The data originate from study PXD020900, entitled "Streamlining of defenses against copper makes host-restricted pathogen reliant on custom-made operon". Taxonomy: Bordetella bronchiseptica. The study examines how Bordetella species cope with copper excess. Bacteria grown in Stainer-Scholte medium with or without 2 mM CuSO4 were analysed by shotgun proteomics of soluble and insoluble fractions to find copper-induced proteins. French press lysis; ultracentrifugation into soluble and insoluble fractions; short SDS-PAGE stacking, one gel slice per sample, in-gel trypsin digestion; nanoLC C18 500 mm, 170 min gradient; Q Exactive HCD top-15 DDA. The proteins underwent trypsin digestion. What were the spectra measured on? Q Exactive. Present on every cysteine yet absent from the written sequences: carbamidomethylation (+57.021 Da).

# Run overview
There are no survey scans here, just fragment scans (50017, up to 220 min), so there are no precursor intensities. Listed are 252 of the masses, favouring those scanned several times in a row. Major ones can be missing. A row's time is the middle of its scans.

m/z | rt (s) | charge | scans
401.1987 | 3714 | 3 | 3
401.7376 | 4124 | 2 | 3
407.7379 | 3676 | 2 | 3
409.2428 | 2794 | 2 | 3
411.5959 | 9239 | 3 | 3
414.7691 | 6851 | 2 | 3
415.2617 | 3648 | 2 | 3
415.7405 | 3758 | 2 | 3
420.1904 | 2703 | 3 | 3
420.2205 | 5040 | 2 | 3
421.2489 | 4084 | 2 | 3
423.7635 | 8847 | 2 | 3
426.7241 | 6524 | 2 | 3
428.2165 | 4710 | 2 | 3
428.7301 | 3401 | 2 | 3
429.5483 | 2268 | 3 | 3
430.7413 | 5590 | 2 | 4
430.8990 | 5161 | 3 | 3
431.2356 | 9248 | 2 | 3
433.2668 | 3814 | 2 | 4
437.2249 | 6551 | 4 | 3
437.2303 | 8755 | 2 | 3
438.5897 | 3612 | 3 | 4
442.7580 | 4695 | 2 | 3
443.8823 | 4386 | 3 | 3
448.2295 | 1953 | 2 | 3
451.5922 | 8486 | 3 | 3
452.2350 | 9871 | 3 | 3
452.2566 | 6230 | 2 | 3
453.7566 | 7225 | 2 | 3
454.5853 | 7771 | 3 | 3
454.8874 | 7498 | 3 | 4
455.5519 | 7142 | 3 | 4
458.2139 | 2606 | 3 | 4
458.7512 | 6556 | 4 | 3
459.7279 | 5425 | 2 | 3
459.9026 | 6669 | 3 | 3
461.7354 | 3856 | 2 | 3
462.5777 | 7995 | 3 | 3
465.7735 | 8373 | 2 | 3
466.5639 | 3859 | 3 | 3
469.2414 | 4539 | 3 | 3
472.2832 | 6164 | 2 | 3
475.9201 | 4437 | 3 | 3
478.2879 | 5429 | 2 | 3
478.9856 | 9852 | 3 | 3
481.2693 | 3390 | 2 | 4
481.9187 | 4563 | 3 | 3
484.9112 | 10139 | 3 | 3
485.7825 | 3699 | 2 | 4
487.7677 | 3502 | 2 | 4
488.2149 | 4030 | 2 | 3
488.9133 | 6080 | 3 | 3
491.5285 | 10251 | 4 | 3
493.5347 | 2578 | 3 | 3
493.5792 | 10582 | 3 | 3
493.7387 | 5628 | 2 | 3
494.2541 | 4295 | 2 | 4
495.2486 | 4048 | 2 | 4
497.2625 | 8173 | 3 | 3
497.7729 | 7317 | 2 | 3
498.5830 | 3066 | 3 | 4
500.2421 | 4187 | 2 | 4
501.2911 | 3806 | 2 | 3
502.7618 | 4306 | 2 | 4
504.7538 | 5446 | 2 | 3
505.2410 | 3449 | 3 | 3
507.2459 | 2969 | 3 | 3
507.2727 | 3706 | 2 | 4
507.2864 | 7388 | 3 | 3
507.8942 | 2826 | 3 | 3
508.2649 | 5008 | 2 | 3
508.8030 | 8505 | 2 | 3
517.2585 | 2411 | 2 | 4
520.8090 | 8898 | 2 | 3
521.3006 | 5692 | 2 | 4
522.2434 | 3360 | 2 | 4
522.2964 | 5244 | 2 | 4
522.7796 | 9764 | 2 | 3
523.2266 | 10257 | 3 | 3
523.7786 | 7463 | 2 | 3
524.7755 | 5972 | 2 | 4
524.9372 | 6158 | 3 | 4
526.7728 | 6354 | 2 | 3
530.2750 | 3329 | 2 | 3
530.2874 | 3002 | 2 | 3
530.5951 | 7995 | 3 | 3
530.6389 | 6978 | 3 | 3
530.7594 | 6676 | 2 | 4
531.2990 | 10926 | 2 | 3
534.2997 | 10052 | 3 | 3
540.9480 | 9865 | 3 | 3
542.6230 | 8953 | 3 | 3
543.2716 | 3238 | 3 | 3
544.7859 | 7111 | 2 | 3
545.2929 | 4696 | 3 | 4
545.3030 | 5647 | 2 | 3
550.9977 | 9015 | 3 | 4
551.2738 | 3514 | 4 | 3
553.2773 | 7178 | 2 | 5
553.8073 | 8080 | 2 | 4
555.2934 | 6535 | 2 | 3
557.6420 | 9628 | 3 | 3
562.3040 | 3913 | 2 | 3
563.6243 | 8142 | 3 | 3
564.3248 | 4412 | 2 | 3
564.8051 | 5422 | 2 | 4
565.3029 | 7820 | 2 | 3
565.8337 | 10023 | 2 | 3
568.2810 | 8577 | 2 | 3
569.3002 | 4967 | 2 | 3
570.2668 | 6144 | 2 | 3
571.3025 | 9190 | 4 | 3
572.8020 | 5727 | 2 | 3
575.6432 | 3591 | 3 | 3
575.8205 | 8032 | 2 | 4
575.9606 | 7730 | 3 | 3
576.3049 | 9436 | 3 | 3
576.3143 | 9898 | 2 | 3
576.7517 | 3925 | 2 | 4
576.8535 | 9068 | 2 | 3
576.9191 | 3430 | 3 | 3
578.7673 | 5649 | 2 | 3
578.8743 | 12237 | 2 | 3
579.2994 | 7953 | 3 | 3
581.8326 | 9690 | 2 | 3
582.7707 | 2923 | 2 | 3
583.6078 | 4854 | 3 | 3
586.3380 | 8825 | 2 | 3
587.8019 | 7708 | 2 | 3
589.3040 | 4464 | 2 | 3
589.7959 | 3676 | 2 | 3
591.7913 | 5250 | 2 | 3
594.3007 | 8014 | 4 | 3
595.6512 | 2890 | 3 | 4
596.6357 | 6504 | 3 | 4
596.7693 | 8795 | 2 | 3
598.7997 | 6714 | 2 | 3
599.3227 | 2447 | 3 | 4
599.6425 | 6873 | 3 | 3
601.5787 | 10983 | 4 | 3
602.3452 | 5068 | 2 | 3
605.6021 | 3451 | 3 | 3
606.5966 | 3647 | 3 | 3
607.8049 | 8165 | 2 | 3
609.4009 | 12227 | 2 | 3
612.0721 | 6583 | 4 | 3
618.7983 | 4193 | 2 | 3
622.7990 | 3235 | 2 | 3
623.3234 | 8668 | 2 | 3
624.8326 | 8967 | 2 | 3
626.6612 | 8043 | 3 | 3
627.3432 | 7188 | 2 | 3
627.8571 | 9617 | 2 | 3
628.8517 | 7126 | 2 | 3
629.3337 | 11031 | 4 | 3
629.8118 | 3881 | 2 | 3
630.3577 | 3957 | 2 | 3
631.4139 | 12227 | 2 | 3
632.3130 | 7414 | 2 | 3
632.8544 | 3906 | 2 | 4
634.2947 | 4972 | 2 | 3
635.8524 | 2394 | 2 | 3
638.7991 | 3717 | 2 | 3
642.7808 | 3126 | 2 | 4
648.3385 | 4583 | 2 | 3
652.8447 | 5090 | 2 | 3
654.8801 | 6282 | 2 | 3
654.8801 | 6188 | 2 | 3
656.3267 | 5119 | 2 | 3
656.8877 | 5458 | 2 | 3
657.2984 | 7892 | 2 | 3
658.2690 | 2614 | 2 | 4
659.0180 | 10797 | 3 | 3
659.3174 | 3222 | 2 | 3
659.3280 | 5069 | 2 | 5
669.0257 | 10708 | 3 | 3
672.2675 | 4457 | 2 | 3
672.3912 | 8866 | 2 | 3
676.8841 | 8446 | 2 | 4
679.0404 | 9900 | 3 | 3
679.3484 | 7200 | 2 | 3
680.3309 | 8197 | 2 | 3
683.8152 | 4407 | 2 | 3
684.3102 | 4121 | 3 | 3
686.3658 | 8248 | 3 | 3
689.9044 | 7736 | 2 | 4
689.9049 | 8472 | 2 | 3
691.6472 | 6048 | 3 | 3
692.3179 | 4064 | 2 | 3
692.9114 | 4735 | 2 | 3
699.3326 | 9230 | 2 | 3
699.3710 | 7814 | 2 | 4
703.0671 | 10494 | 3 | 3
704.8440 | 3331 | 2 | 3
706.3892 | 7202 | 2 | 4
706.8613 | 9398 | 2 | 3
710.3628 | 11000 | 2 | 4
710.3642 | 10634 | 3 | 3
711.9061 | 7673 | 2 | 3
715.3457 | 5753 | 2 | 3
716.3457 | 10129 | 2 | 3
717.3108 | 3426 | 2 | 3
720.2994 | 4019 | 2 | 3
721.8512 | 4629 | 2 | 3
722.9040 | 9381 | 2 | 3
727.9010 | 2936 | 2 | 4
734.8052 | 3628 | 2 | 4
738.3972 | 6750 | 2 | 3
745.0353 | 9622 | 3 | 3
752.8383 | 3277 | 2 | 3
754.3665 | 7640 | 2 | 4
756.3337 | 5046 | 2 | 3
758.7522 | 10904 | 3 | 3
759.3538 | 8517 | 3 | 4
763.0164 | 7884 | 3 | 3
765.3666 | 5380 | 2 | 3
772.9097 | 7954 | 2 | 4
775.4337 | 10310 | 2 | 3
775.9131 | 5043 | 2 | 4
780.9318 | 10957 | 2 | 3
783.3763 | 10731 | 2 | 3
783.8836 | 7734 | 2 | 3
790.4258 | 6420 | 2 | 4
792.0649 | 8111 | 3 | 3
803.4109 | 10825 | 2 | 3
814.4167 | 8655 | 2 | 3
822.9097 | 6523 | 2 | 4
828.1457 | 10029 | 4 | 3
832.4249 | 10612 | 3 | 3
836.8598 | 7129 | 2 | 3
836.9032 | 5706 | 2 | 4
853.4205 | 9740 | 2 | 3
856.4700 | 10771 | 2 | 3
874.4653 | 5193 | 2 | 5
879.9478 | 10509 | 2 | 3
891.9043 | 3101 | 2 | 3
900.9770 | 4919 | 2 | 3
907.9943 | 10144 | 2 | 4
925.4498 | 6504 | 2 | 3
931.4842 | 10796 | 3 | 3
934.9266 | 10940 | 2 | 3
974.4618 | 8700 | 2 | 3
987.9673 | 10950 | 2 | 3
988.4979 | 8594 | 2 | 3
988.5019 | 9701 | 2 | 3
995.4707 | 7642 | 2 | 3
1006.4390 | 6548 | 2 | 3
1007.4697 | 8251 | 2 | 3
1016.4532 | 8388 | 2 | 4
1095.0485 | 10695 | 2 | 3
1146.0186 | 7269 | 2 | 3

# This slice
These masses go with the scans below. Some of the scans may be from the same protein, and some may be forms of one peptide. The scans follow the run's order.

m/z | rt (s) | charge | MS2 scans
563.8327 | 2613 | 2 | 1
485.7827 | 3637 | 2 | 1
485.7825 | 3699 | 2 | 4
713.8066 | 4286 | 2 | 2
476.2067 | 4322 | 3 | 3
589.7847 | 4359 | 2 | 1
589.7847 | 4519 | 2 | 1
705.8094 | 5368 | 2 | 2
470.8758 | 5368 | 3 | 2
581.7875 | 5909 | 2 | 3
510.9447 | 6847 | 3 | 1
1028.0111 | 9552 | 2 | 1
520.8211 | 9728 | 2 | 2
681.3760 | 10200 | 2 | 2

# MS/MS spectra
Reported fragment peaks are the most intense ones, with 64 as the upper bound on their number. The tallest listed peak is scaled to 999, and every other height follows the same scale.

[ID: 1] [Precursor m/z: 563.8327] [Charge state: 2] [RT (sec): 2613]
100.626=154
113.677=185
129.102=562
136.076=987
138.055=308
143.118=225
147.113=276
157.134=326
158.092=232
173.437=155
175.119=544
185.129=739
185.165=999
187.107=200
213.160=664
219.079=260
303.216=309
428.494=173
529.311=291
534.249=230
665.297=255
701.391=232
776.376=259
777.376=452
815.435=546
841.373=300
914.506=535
Interpreted peaks: 175.119 y1, 303.216 y2, 529.311 y4, 701.391 y6, 815.435 y7, 914.506 y8, 213.160 b2, 158.092 y1-NH3, 185.165 a2
Peptide candidates:
#1 IVVNATPEKR - 99%
From: Coenzyme A transferase subunit (BB3717, A0A0H3LSG7)

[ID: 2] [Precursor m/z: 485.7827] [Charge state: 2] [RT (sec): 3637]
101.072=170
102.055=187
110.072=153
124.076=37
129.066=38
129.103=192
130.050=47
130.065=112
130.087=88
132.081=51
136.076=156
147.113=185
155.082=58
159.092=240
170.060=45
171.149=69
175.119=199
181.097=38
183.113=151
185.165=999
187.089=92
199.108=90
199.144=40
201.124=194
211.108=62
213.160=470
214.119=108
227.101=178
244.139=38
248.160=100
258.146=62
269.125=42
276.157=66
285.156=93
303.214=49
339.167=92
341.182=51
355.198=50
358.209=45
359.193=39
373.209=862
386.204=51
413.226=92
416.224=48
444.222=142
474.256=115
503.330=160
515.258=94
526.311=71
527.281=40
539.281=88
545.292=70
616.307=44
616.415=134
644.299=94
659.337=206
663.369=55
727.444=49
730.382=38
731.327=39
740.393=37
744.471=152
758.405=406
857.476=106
Against scan 1, the neutral mass is about 156.10 Da lighter. The peaks in common include that scan's b2. Shifted by that mass: that scan's y2 to 147.113 (y1 here), y4 to 373.209 (y3 here), y6 to 545.292 (y5 here), y7 to 659.337 (y6 here), y8 to 758.405 (y7 here).
Interpreted peaks: 147.113 y1, 276.157 y2, 373.209 y3, 474.256 y4, 545.292 y5, 659.337 y6, 758.405 y7, 857.476 y8, 213.160 b2, 129.103 y1-H2O, 130.087 y1-NH3, 258.146 y2-H2O, 355.198 y3-H2O, 527.281 y5-H2O, 740.393 y7-H2O, 185.165 a2, 171.149 internal VV-CO, 181.097 internal TP-H2O, 199.108 internal TP, 199.144 internal VV, 214.119 internal VN, 227.101 internal PE, 285.156 internal VNA, 386.204 internal VNAT, 102.055 imm. E
Peptide candidates:
#1 IVVNATPEK - 99%
From: Coenzyme A transferase subunit (BB3717, A0A0H3LSG7)

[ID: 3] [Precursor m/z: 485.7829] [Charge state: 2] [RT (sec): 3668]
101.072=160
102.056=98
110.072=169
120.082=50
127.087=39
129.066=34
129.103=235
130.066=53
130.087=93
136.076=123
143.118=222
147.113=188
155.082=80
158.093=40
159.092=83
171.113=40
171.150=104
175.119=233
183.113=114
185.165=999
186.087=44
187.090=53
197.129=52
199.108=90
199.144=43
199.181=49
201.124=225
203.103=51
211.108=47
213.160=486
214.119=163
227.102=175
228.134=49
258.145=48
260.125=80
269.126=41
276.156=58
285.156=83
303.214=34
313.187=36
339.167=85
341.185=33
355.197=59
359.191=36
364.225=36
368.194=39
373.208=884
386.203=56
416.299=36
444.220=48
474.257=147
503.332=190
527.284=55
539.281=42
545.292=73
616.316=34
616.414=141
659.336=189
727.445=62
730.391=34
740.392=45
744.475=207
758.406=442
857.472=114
The same precursor as scan 2. The peaks in common include scan 2's y1, y2, y3, y4, y5, y6, y7 and y8.
Interpreted peaks: 147.113 y1, 276.156 y2, 373.208 y3, 474.257 y4, 545.292 y5, 659.336 y6, 758.406 y7, 857.472 y8, 213.160 b2, 129.103 y1-H2O, 130.087 y1-NH3, 258.145 y2-H2O, 355.197 y3-H2O, 527.284 y5-H2O, 740.392 y7-H2O, 185.165 a2, 158.093 internal NA-CO, 171.113 internal TP-CO, 171.150 internal VV-CO, 186.087 internal NA, 199.108 internal TP, 199.144 internal VV, 214.119 internal VN, 227.102 internal PE, 285.156 internal VNA, 313.187 internal VVN, 386.203 internal VNAT, 102.056 imm. E
Peptide candidates:
#1 IVVNATPEK - 99%
From: Coenzyme A transferase subunit (BB3717, A0A0H3LSG7)

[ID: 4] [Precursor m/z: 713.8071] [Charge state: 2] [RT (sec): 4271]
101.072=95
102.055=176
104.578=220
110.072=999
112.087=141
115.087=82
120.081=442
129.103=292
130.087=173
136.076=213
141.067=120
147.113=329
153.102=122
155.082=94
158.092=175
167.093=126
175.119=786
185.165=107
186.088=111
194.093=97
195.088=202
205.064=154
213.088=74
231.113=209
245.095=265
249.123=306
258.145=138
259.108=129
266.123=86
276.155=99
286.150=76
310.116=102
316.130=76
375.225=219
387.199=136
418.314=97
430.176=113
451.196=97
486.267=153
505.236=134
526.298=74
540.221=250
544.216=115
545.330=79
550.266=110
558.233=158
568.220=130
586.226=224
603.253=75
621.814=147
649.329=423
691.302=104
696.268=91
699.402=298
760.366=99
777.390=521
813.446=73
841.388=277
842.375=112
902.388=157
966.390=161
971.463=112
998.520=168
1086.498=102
Interpreted peaks: 175.119 y1, 451.196 y3, 550.266 y4, 841.388 y6, 586.226 b5, 158.092 y1-NH3, 286.150 y2-H2O, 387.199 y3-CH4SO, 486.267 y4-CH4SO, 649.329 y5-CH4SO, 777.390 y6-CH4SO, 1086.498 y9-CH4SO, 259.108 b2-H2O, 568.220 b5-H2O, 696.268 b6-H2O, 430.176 b7-H2O++, 102.055 a1, 249.123 a2, 558.233 a5, 310.116 internal DGH, 101.072 imm. Q, 110.072 imm. H, 112.087 imm. R-NH3, 120.081 imm. F, 136.076 imm. Y
Peptide candidates:
#1 EFDGHQYVM[Oxidation]ER - 90%
From: Coenzyme A transferase subunit (BB3717, A0A0H3LSG7)
Further peaks fit a co-eluting peptide: ANPM[Oxidation]ANNPGGIVEK, 2+, precursor 714.35. Ions: 147.113 y1, 186.088 b2, 276.155 y2, 375.225 y3, 545.330 y5, 699.402 y7, 813.446 y8

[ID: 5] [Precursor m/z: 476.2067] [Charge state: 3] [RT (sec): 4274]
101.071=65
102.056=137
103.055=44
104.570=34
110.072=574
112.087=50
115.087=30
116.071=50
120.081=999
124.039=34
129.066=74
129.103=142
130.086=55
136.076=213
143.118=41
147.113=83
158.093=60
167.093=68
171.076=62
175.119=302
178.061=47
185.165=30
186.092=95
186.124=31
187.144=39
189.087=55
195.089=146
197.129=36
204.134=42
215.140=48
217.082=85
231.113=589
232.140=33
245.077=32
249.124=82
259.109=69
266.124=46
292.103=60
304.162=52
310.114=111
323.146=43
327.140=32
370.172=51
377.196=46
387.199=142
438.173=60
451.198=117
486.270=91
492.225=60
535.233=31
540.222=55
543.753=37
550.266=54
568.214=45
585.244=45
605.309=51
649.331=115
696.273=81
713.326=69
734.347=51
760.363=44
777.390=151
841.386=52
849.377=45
The same neutral mass as scan 4, at another charge and at about the same time. Recurring here: scan 4's y1, y3, y4 and y6.
Interpreted peaks: 175.119 y1, 304.162 y2, 451.198 y3, 550.266 y4, 713.326 y5, 841.386 y6, 158.093 y1-NH3, 387.199 y3-CH4SO, 486.270 y4-CH4SO, 649.331 y5-CH4SO, 777.390 y6-CH4SO, 259.109 b2-H2O, 568.214 b5-H2O, 696.273 b6-H2O, 102.056 a1, 249.124 a2, 167.093 internal GH-CO, 195.089 internal GH, 266.124 internal HQ, 310.114 internal DGH, 323.146 internal GHQ, 438.173 internal DGHQ, 101.071 imm. Q, 110.072 imm. H, 112.087 imm. R-NH3, 120.081 imm. F, 136.076 imm. Y
Peptide candidates:
#1 EFDGHQYVM[Oxidation]ER - 99%
From: Coenzyme A transferase subunit (BB3717, A0A0H3LSG7)

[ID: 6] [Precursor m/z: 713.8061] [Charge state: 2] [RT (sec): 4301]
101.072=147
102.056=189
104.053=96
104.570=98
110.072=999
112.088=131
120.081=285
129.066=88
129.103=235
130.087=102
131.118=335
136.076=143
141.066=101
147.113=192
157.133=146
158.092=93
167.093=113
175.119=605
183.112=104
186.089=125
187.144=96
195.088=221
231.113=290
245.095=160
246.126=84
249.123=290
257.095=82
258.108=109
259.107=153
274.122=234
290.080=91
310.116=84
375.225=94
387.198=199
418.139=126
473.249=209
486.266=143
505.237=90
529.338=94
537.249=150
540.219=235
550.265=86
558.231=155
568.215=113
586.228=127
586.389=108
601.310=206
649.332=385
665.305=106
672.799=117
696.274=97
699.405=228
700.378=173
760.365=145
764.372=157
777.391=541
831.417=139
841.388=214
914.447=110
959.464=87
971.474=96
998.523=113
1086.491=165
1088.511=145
The same neutral mass as scan 5, at another charge and at about the same time. The peaks in common include that scan's y1, y4 and y6.
Interpreted peaks: 175.119 y1, 550.265 y4, 841.388 y6, 586.228 b5, 158.092 y1-NH3, 387.198 y3-CH4SO, 486.266 y4-CH4SO, 649.332 y5-CH4SO, 777.391 y6-CH4SO, 914.447 y7-CH4SO, 971.474 y8-CH4SO, 1086.491 y9-CH4SO, 259.107 b2-H2O, 568.215 b5-H2O, 696.274 b6-H2O, 102.056 a1, 249.123 a2, 558.231 a5, 310.116 internal DGH, 101.072 imm. Q, 104.053 imm. M, 110.072 imm. H, 112.088 imm. R-NH3, 120.081 imm. F, 136.076 imm. Y
Peptide candidates:
#1 EFDGHQYVM[Oxidation]ER - 90%
From: Coenzyme A transferase subunit (BB3717, A0A0H3LSG7)

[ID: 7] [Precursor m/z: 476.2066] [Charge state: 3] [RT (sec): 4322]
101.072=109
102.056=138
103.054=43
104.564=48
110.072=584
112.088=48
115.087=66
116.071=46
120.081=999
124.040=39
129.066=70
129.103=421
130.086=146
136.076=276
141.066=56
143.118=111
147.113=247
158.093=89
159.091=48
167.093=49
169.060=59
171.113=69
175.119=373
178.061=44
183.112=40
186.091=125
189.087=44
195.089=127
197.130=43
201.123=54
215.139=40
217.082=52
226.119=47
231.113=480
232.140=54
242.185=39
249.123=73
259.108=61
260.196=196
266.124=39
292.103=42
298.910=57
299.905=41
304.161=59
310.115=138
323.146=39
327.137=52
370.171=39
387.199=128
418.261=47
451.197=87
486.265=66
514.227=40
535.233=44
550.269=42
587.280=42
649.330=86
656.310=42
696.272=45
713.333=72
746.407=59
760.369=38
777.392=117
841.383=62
Same precursor as scan 5. Shared peaks include scan 5's y1, y2, y3, y4, y5 and y6.
Interpreted peaks: 175.119 y1, 304.161 y2, 451.197 y3, 550.269 y4, 713.333 y5, 841.383 y6, 158.093 y1-NH3, 387.199 y3-CH4SO, 486.265 y4-CH4SO, 649.330 y5-CH4SO, 777.392 y6-CH4SO, 259.108 b2-H2O, 696.272 b6-H2O, 102.056 a1, 249.123 a2, 167.093 internal GH-CO, 195.089 internal GH, 266.124 internal HQ, 310.115 internal DGH, 323.146 internal GHQ, 101.072 imm. Q, 110.072 imm. H, 112.088 imm. R-NH3, 120.081 imm. F, 136.076 imm. Y
Peptide candidates:
#1 EFDGHQYVM[Oxidation]ER - 99%
From: Coenzyme A transferase subunit (BB3717, A0A0H3LSG7)

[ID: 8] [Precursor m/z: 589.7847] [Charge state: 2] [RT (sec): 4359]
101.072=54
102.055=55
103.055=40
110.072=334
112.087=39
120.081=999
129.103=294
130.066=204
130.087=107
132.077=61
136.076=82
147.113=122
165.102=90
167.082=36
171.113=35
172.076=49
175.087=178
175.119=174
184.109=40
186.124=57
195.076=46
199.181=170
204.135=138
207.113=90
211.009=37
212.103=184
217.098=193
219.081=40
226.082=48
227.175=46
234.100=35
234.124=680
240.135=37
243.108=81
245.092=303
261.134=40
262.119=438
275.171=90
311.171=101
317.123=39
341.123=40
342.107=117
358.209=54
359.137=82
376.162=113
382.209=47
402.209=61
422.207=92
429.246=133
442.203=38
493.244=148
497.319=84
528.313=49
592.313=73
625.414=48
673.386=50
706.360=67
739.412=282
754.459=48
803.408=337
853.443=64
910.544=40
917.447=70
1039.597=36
Interpreted peaks: 147.113 y1, 204.135 y2, 275.171 y3, 422.207 y4, 493.244 y5, 592.313 y6, 706.360 y7, 803.408 y8, 402.209 y8++, 917.447 y9, 262.119 b2, 376.162 b3, 129.103 y1-H2O, 130.087 y1-NH3, 186.124 y2-H2O, 358.209 y4-CH4SO, 429.246 y5-CH4SO, 528.313 y6-CH4SO, 739.412 y8-CH4SO, 245.092 b2-NH3, 359.137 b3-NH3, 234.124 a2, 171.113 internal VA, 184.109 internal NP-CO, 212.103 internal NP, 219.081 internal AM[Oxidation], 311.171 internal PNV, 382.209 internal PNVA, 120.081 imm. F
Peptide candidates:
#1 NFNPNVAM[Oxidation]AGK - 99%
From: Coenzyme A transferase subunit (BB3717, A0A0H3LSG7)
Further peaks fit a co-eluting peptide: ILNQMEEGVEKPRPK, 3+, precursor 589.99. Ions: 227.175 b2, 497.319 y4, 625.414 y5, 754.459 y6, 910.544 y8, 1039.597 y9

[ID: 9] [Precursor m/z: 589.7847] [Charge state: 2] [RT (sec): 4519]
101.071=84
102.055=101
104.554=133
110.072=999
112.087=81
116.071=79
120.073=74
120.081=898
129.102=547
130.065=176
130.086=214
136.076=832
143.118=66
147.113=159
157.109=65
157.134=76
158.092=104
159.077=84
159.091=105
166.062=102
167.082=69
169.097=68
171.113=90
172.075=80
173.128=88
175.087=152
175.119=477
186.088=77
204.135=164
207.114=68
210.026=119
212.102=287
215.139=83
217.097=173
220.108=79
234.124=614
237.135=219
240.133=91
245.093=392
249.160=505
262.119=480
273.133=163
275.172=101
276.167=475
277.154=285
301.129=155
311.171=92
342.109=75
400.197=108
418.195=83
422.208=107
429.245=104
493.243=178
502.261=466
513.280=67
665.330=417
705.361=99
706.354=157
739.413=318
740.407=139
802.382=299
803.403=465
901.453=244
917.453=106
Same precursor as scan 8, but 3 min later. Shared peaks include scan 8's y1, y2, y3, y4, y5, y7, y8 and y9.
Interpreted peaks: 147.113 y1, 204.135 y2, 275.172 y3, 422.208 y4, 493.243 y5, 706.354 y7, 803.403 y8, 917.453 y9, 262.119 b2, 129.102 y1-H2O, 130.086 y1-NH3, 429.245 y5-CH4SO, 739.413 y8-CH4SO, 245.093 b2-NH3, 234.124 a2, 311.171 internal PNV, 120.081 imm. F
Peptide candidates:
#1 NFNPNVAM[Oxidation]AGK - 99%
From: Coenzyme A transferase subunit (BB3717, A0A0H3LSG7)
Further peaks fit a co-eluting peptide: YIVHYPETR, 2+, precursor 589.31. Ions: 175.119 y1, 276.167 y2, 277.154 b2, 502.261 y4, 513.280 b4, 665.330 y5, 802.382 y6, 901.453 y7

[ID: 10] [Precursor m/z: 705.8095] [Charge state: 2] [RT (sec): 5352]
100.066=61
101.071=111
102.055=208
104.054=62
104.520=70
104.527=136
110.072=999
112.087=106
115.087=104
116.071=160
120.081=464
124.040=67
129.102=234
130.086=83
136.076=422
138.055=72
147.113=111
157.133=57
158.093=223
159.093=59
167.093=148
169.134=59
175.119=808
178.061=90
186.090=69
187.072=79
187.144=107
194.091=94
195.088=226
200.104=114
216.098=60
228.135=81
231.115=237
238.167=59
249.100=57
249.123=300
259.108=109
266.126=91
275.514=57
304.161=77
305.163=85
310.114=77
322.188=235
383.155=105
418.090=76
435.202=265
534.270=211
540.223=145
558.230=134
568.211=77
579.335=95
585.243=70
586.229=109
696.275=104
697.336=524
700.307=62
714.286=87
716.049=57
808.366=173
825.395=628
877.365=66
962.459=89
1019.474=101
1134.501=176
Relative to scan 6, the neutral mass is about 15.99 Da lighter. The peaks in common include scan 6's b5 and y1. Shifted by that mass: that scan's y4 to 534.270, y6 to 825.395.
Interpreted peaks: 175.119 y1, 304.161 y2, 435.202 y3, 534.270 y4, 697.336 y5, 825.395 y6, 962.459 y7, 1019.474 y8, 1134.501 y9, 586.229 b5, 714.286 b6, 158.093 y1-NH3, 808.366 y6-NH3, 259.108 b2-H2O, 568.211 b5-H2O, 696.275 b6-H2O, 102.055 a1, 249.123 a2, 558.230 a5, 167.093 internal GH-CO, 195.088 internal GH, 231.115 internal VM, 266.126 internal HQ, 310.114 internal DGH, 101.071 imm. Q, 104.054 imm. M, 110.072 imm. H, 112.087 imm. R-NH3, 120.081 imm. F, 136.076 imm. Y
Peptide candidates:
#1 EFDGHQYVMER - 99%
From: Coenzyme A transferase subunit (BB3717, A0A0H3LSG7)

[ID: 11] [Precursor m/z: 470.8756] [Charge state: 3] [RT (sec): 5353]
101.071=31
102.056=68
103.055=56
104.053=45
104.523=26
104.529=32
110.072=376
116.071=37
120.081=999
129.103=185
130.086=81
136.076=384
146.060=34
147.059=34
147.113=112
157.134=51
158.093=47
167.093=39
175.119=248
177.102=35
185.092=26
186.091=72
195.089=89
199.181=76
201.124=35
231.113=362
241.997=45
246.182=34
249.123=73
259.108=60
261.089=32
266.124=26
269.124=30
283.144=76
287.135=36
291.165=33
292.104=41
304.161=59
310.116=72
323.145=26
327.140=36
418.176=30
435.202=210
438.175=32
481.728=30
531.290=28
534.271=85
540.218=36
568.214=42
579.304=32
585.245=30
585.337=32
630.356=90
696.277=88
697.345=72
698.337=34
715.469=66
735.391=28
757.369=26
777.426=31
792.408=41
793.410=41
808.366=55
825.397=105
The same neutral mass as scan 10, at another charge and at about the same time. The peaks in common include scan 10's y1, y2, y3, y4, y5 and y6.
Interpreted peaks: 175.119 y1, 304.161 y2, 435.202 y3, 534.271 y4, 697.345 y5, 825.397 y6, 481.728 y7++, 158.093 y1-NH3, 287.135 y2-NH3, 418.176 y3-NH3, 808.366 y6-NH3, 259.108 b2-H2O, 568.214 b5-H2O, 696.277 b6-H2O, 102.056 a1, 249.123 a2, 167.093 internal GH-CO, 195.089 internal GH, 261.089 internal ME, 266.124 internal HQ, 310.116 internal DGH, 323.145 internal GHQ, 438.175 internal DGHQ, 101.071 imm. Q, 104.053 imm. M, 110.072 imm. H, 120.081 imm. F, 136.076 imm. Y
Peptide candidates:
#1 EFDGHQYVMER - 99%
From: Coenzyme A transferase subunit (BB3717, A0A0H3LSG7)

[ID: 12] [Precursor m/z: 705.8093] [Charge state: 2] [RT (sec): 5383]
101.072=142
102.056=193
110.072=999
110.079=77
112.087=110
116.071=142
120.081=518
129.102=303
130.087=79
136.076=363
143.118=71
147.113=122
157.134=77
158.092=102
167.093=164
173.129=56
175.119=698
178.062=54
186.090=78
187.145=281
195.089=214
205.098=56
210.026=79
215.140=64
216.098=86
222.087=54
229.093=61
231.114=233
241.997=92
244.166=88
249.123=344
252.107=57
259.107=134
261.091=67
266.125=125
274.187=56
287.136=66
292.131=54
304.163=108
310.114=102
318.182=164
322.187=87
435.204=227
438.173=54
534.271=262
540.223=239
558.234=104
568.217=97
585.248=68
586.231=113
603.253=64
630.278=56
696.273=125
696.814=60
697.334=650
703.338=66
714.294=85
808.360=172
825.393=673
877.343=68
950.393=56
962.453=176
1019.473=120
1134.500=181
Same precursor as scan 10. Recurring here: scan 10's y2, y3, y4, y5, y6, y7, y8 and y9.
Interpreted peaks: 175.119 y1, 304.163 y2, 435.204 y3, 534.271 y4, 697.334 y5, 825.393 y6, 962.453 y7, 1019.473 y8, 1134.500 y9, 586.231 b5, 877.343 b7, 158.092 y1-NH3, 287.136 y2-NH3, 808.360 y6-NH3, 259.107 b2-H2O, 568.217 b5-H2O, 696.273 b6-H2O, 102.056 a1, 249.123 a2, 558.234 a5, 167.093 internal GH-CO, 195.089 internal GH, 261.091 internal ME, 266.125 internal HQ, 292.131 internal QY, 310.114 internal DGH, 438.173 internal DGHQ, 101.072 imm. Q, 110.072 imm. H, 112.087 imm. R-NH3, 120.081 imm. F, 136.076 imm. Y
Peptide candidates:
#1 EFDGHQYVMER - 99%
From: Coenzyme A transferase subunit (BB3717, A0A0H3LSG7)

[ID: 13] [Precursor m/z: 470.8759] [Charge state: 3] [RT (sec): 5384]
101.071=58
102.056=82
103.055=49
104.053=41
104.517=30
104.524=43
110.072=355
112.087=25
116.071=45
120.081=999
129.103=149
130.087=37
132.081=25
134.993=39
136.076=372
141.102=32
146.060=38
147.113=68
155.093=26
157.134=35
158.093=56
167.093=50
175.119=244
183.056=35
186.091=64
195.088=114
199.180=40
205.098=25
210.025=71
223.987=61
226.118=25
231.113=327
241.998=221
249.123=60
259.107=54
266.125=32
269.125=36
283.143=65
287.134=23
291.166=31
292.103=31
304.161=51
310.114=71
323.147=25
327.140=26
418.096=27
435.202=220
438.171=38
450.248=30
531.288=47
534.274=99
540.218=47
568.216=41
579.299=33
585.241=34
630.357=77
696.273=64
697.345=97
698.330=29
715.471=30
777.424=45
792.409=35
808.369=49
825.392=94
The same precursor as scan 11. Shared peaks include scan 11's y1, y2, y3, y4, y5 and y6.
Interpreted peaks: 175.119 y1, 304.161 y2, 435.202 y3, 534.274 y4, 697.345 y5, 825.392 y6, 158.093 y1-NH3, 287.134 y2-NH3, 808.369 y6-NH3, 259.107 b2-H2O, 568.216 b5-H2O, 696.273 b6-H2O, 102.056 a1, 249.123 a2, 167.093 internal GH-CO, 195.088 internal GH, 266.125 internal HQ, 310.114 internal DGH, 323.147 internal GHQ, 438.171 internal DGHQ, 101.071 imm. Q, 104.053 imm. M, 110.072 imm. H, 112.087 imm. R-NH3, 120.081 imm. F, 136.076 imm. Y
Peptide candidates:
#1 EFDGHQYVMER - 99%
From: Coenzyme A transferase subunit (BB3717, A0A0H3LSG7)

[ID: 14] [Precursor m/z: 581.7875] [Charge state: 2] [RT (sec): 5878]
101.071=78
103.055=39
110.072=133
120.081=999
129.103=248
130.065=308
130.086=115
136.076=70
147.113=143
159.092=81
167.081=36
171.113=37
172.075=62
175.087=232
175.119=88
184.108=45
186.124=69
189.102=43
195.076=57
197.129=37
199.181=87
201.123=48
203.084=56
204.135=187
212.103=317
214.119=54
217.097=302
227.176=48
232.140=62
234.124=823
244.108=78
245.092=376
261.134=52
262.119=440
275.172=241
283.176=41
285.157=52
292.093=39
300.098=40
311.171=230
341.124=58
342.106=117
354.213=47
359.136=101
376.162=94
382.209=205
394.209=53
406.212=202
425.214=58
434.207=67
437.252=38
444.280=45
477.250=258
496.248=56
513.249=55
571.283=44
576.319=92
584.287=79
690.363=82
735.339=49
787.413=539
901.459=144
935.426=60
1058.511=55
Against scan 8, the neutral mass is about 15.99 Da lighter. Shared peaks include scan 8's b2, b3, y1, y2 and y3. Moved by the same mass: scan 8's y4 to 406.212, y5 to 477.250, y6 to 576.319, y7 to 690.363, y8 to 787.413.
Interpreted peaks: 147.113 y1, 204.135 y2, 275.172 y3, 406.212 y4, 477.250 y5, 576.319 y6, 690.363 y7, 787.413 y8, 394.209 y8++, 901.459 y9, 262.119 b2, 376.162 b3, 129.103 y1-H2O, 130.086 y1-NH3, 186.124 y2-H2O, 244.108 b2-H2O, 245.092 b2-NH3, 359.136 b3-NH3, 234.124 a2, 171.113 internal VA, 184.108 internal NP-CO, 203.084 internal AM, 212.103 internal NP, 214.119 internal NV, 285.157 internal NVA, 311.171 internal PNV, 382.209 internal PNVA, 425.214 internal NPNV, 513.249 internal PNVAM, 584.287 internal PNVAMA, 120.081 imm. F
Peptide candidates:
#1 NFNPNVAMAGK - 99%
From: Coenzyme A transferase subunit (BB3717, A0A0H3LSG7)

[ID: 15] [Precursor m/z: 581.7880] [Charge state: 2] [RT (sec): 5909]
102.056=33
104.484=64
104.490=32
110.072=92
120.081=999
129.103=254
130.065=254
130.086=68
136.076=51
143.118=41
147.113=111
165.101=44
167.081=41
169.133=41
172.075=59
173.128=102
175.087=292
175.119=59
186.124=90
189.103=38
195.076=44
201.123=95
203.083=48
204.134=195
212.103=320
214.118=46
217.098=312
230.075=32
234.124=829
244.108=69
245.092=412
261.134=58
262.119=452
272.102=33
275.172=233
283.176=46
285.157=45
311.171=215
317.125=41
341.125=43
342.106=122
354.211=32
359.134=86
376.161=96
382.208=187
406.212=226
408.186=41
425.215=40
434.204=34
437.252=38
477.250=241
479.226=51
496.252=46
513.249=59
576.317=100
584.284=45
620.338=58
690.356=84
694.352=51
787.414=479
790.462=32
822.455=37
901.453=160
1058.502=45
Same precursor as scan 14. Recurring here: scan 14's y2, y3, y4, y5, y6, y7, y8 and y9.
Interpreted peaks: 147.113 y1, 204.134 y2, 275.172 y3, 406.212 y4, 477.250 y5, 576.317 y6, 690.356 y7, 787.414 y8, 901.453 y9, 262.119 b2, 376.161 b3, 129.103 y1-H2O, 130.086 y1-NH3, 186.124 y2-H2O, 244.108 b2-H2O, 245.092 b2-NH3, 359.134 b3-NH3, 234.124 a2, 203.083 internal AM, 212.103 internal NP, 214.118 internal NV, 285.157 internal NVA, 311.171 internal PNV, 382.208 internal PNVA, 425.215 internal NPNV, 513.249 internal PNVAM, 584.284 internal PNVAMA, 120.081 imm. F
Peptide candidates:
#1 NFNPNVAMAGK - 99%
From: Coenzyme A transferase subunit (BB3717, A0A0H3LSG7)

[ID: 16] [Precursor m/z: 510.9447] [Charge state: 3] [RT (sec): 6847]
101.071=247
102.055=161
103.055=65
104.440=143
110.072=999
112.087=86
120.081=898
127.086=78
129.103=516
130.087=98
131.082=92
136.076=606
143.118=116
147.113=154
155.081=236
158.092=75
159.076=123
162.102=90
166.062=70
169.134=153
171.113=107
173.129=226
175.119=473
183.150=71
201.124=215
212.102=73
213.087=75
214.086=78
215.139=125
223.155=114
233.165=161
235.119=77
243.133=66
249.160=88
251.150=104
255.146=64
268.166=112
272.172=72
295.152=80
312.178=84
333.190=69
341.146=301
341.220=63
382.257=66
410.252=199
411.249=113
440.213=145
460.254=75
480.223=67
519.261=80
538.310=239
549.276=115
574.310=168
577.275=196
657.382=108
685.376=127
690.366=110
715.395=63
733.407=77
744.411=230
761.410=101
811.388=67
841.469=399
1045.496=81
Interpreted peaks: 175.119 y1, 312.178 y2, 411.249 y3, 574.310 y4, 744.411 y6, 841.469 y7, 213.087 b2, 341.146 b3, 440.213 b4, 577.275 b5, 158.092 y1-NH3, 295.152 y2-NH3, 549.276 a5, 268.166 internal LPG, 480.223 internal DQVH, 101.071 imm. Q, 110.072 imm. H, 112.087 imm. R-NH3, 136.076 imm. Y
Peptide candidates:
#1 PDQVHLPGIYVHR - 99%
From: Coenzyme A transferase subunit (BB3717, A0A0H3LSG7)

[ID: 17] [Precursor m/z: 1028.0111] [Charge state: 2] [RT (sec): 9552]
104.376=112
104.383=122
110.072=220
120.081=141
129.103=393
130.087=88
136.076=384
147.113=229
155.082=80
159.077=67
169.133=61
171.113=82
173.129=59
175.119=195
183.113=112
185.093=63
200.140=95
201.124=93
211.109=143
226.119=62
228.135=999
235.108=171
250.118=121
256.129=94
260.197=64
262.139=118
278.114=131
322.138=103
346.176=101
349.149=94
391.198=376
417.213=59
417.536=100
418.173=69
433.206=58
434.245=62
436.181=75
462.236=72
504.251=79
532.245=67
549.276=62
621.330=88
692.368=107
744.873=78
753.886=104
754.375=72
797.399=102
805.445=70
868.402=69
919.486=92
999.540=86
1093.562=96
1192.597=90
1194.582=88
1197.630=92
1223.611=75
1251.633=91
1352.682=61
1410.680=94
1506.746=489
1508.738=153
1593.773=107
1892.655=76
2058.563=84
Interpreted peaks: 147.113 y1, 260.197 y2, 621.330 y5, 692.368 y6, 805.445 y7, 919.486 y8, 1093.562 y10, 1194.582 y11, 1251.633 y12, 1352.682 y13, 1506.746 y15, 753.886 y15++, 1593.773 y16, 797.399 y16++, 228.135 b2, 391.198 b3, 462.236 b4, 549.276 b5, 129.103 y1-H2O, 130.087 y1-NH3, 744.873 y15-H2O++, 211.109 b2-NH3, 532.245 b5-NH3, 200.140 a2, 434.245 a4, 155.082 internal PG, 159.077 internal AS, 185.093 internal SP, 235.108 internal YA, 250.118 internal NY-CO, 256.129 internal ASP, 278.114 internal NY, 322.138 internal YAS, 349.149 internal NYA, 436.181 internal NYAS, 136.076 imm. Y
Peptide candidates:
#1 LNYASPGTGTSSNLAMETLK - 99%
From: Tripartite tricarboxylate transporter family receptor (L490_4593, A0ABR4RK83)

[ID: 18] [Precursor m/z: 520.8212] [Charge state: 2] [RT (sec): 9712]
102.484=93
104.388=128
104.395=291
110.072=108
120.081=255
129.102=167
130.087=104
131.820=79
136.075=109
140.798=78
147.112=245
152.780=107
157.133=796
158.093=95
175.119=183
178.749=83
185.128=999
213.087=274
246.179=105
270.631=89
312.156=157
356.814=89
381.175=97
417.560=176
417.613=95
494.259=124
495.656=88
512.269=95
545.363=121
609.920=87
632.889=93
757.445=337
Interpreted peaks: 147.112 y1, 246.179 y2, 545.363 y5, 757.445 y7, 185.128 b2, 129.102 y1-H2O, 130.087 y1-NH3, 157.133 a2, 213.087 internal PD, 312.156 internal VPD, 512.269 internal PDVSL
Peptide candidates:
#1 ALVPDVSLVK - 99%
From: Coenzyme A transferase subunit (BB3717, A0A0H3LSG7)

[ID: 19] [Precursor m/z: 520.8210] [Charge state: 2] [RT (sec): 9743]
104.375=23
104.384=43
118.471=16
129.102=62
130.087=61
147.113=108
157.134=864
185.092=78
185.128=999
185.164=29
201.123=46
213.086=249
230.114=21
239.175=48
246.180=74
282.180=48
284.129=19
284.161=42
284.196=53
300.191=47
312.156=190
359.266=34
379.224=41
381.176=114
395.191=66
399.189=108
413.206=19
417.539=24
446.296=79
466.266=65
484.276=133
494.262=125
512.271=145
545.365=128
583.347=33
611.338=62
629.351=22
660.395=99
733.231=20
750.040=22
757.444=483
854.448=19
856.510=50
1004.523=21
The same precursor as scan 18. Shared peaks include that scan's b2, y1, y2, y5 and y7.
Interpreted peaks: 147.113 y1, 246.180 y2, 359.266 y3, 446.296 y4, 545.365 y5, 660.395 y6, 757.444 y7, 379.224 y7++, 856.510 y8, 185.128 b2, 284.196 b3, 129.102 y1-H2O, 130.087 y1-NH3, 157.134 a2, 185.092 internal PD-CO, 201.123 internal SL, 213.086 internal PD, 282.180 internal VSL-H2O, 300.191 internal VSL, 312.156 internal VPD, 399.189 internal PDVS, 512.271 internal PDVSL, 611.338 internal PDVSLV
Peptide candidates:
#1 ALVPDVSLVK - 99%
From: Coenzyme A transferase subunit (BB3717, A0A0H3LSG7)

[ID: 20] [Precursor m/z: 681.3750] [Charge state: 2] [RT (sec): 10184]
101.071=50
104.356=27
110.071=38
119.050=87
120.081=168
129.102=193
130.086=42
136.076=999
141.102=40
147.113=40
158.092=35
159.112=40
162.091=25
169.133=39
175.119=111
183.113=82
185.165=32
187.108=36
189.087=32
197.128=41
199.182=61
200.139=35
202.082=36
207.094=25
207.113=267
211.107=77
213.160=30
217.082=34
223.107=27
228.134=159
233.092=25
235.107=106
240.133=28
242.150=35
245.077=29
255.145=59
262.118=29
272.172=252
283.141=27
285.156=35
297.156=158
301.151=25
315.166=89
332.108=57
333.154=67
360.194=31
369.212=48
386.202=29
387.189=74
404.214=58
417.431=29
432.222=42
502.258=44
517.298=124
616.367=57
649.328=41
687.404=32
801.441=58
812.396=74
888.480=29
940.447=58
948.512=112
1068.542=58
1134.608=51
Interpreted peaks: 147.113 y1, 404.214 y3, 517.298 y4, 616.367 y5, 687.404 y6, 801.441 y7, 948.512 y8, 1134.608 y10, 228.134 b2, 315.166 b3, 129.102 y1-H2O, 130.086 y1-NH3, 386.202 y3-H2O, 387.189 y3-NH3, 211.107 b2-NH3, 297.156 b3-H2O, 200.139 a2, 283.141 internal NSV-H2O, 285.156 internal NAV, 301.151 internal NSV, 333.154 internal FNA, 432.222 internal VFNA, 101.071 imm. Q, 120.081 imm. F
Peptide candidates:
#1 LNSVFNAVLQEK - 99%
From: Tripartite tricarboxylate transporter family receptor (L490_4593, A0ABR4RK83)
Further peaks fit a co-eluting peptide: YAYSEDEIKQYFTEPR, 3+, precursor 680.32. Ions: 175.119 y1, 235.107 b2, 272.172 y2, 502.258 y4, 649.328 y5, 812.396 y6, 940.447 y7, 1068.542 y8

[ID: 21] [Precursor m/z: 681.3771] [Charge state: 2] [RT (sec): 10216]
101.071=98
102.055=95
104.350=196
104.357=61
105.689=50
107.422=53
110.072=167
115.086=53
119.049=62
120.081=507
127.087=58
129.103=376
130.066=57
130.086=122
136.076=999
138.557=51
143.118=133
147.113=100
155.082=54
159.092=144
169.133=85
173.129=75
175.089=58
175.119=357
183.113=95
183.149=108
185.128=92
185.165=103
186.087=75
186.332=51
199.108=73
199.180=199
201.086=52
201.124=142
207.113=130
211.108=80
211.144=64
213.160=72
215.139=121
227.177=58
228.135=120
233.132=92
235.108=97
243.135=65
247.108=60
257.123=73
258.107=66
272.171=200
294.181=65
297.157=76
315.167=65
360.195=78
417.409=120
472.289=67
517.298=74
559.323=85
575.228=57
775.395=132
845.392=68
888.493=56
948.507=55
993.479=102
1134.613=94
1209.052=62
The same precursor as scan 20. The peaks in common include that scan's b2, b3, y1, y4, y8 and y10.
Interpreted peaks: 147.113 y1, 517.298 y4, 948.507 y8, 1134.613 y10, 228.135 b2, 315.167 b3, 129.103 y1-H2O, 130.086 y1-NH3, 211.108 b2-NH3, 297.157 b3-H2O, 101.071 imm. Q, 102.055 imm. E, 120.081 imm. F
Peptide candidates:
#1 LNSVFNAVLQEK - 90%
From: Tripartite tricarboxylate transporter family receptor (L490_4593, A0ABR4RK83)

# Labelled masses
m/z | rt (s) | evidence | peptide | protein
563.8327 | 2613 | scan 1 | IVVNATPEKR | Coenzyme A transferase subunit (A0A0H3LSG7)
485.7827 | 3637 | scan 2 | IVVNATPEK | Coenzyme A transferase subunit (A0A0H3LSG7)
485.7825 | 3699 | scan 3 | IVVNATPEK | Coenzyme A transferase subunit (A0A0H3LSG7)
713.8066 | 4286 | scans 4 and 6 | EFDGHQYVM[Oxidation]ER | Coenzyme A transferase subunit (A0A0H3LSG7)
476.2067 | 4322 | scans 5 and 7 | EFDGHQYVM[Oxidation]ER | Coenzyme A transferase subunit (A0A0H3LSG7)
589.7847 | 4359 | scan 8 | NFNPNVAM[Oxidation]AGK | Coenzyme A transferase subunit (A0A0H3LSG7)
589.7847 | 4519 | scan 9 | NFNPNVAM[Oxidation]AGK | Coenzyme A transferase subunit (A0A0H3LSG7)
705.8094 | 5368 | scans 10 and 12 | EFDGHQYVMER | Coenzyme A transferase subunit (A0A0H3LSG7)
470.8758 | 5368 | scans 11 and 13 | EFDGHQYVMER | Coenzyme A transferase subunit (A0A0H3LSG7)
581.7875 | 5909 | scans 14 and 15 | NFNPNVAMAGK | Coenzyme A transferase subunit (A0A0H3LSG7)
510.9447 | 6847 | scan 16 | PDQVHLPGIYVHR | Coenzyme A transferase subunit (A0A0H3LSG7)
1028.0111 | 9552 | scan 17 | LNYASPGTGTSSNLAMETLK | Tripartite tricarboxylate transporter family receptor (A0ABR4RK83)
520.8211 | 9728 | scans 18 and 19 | ALVPDVSLVK | Coenzyme A transferase subunit (A0A0H3LSG7)
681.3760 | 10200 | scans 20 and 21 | LNSVFNAVLQEK | Tripartite tricarboxylate transporter family receptor (A0ABR4RK83)

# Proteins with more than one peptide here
- Scans 1, 2, 3, 4, 5, 6, 7, 8, 9, 10, 11, 12, 13, 14, 15, 16, 18 and 19: 6 peptides of Coenzyme A transferase subunit (BB3717, A0A0H3LSG7). These scans cover residues 136-156, 174-184 and 201-223 of its 232 residues.
- Scans 17, 20 and 21: 2 peptides of Tripartite tricarboxylate transporter family receptor (L490_4593, A0ABR4RK83). These scans cover residues 155-174 and 270-281 of its 325 residues.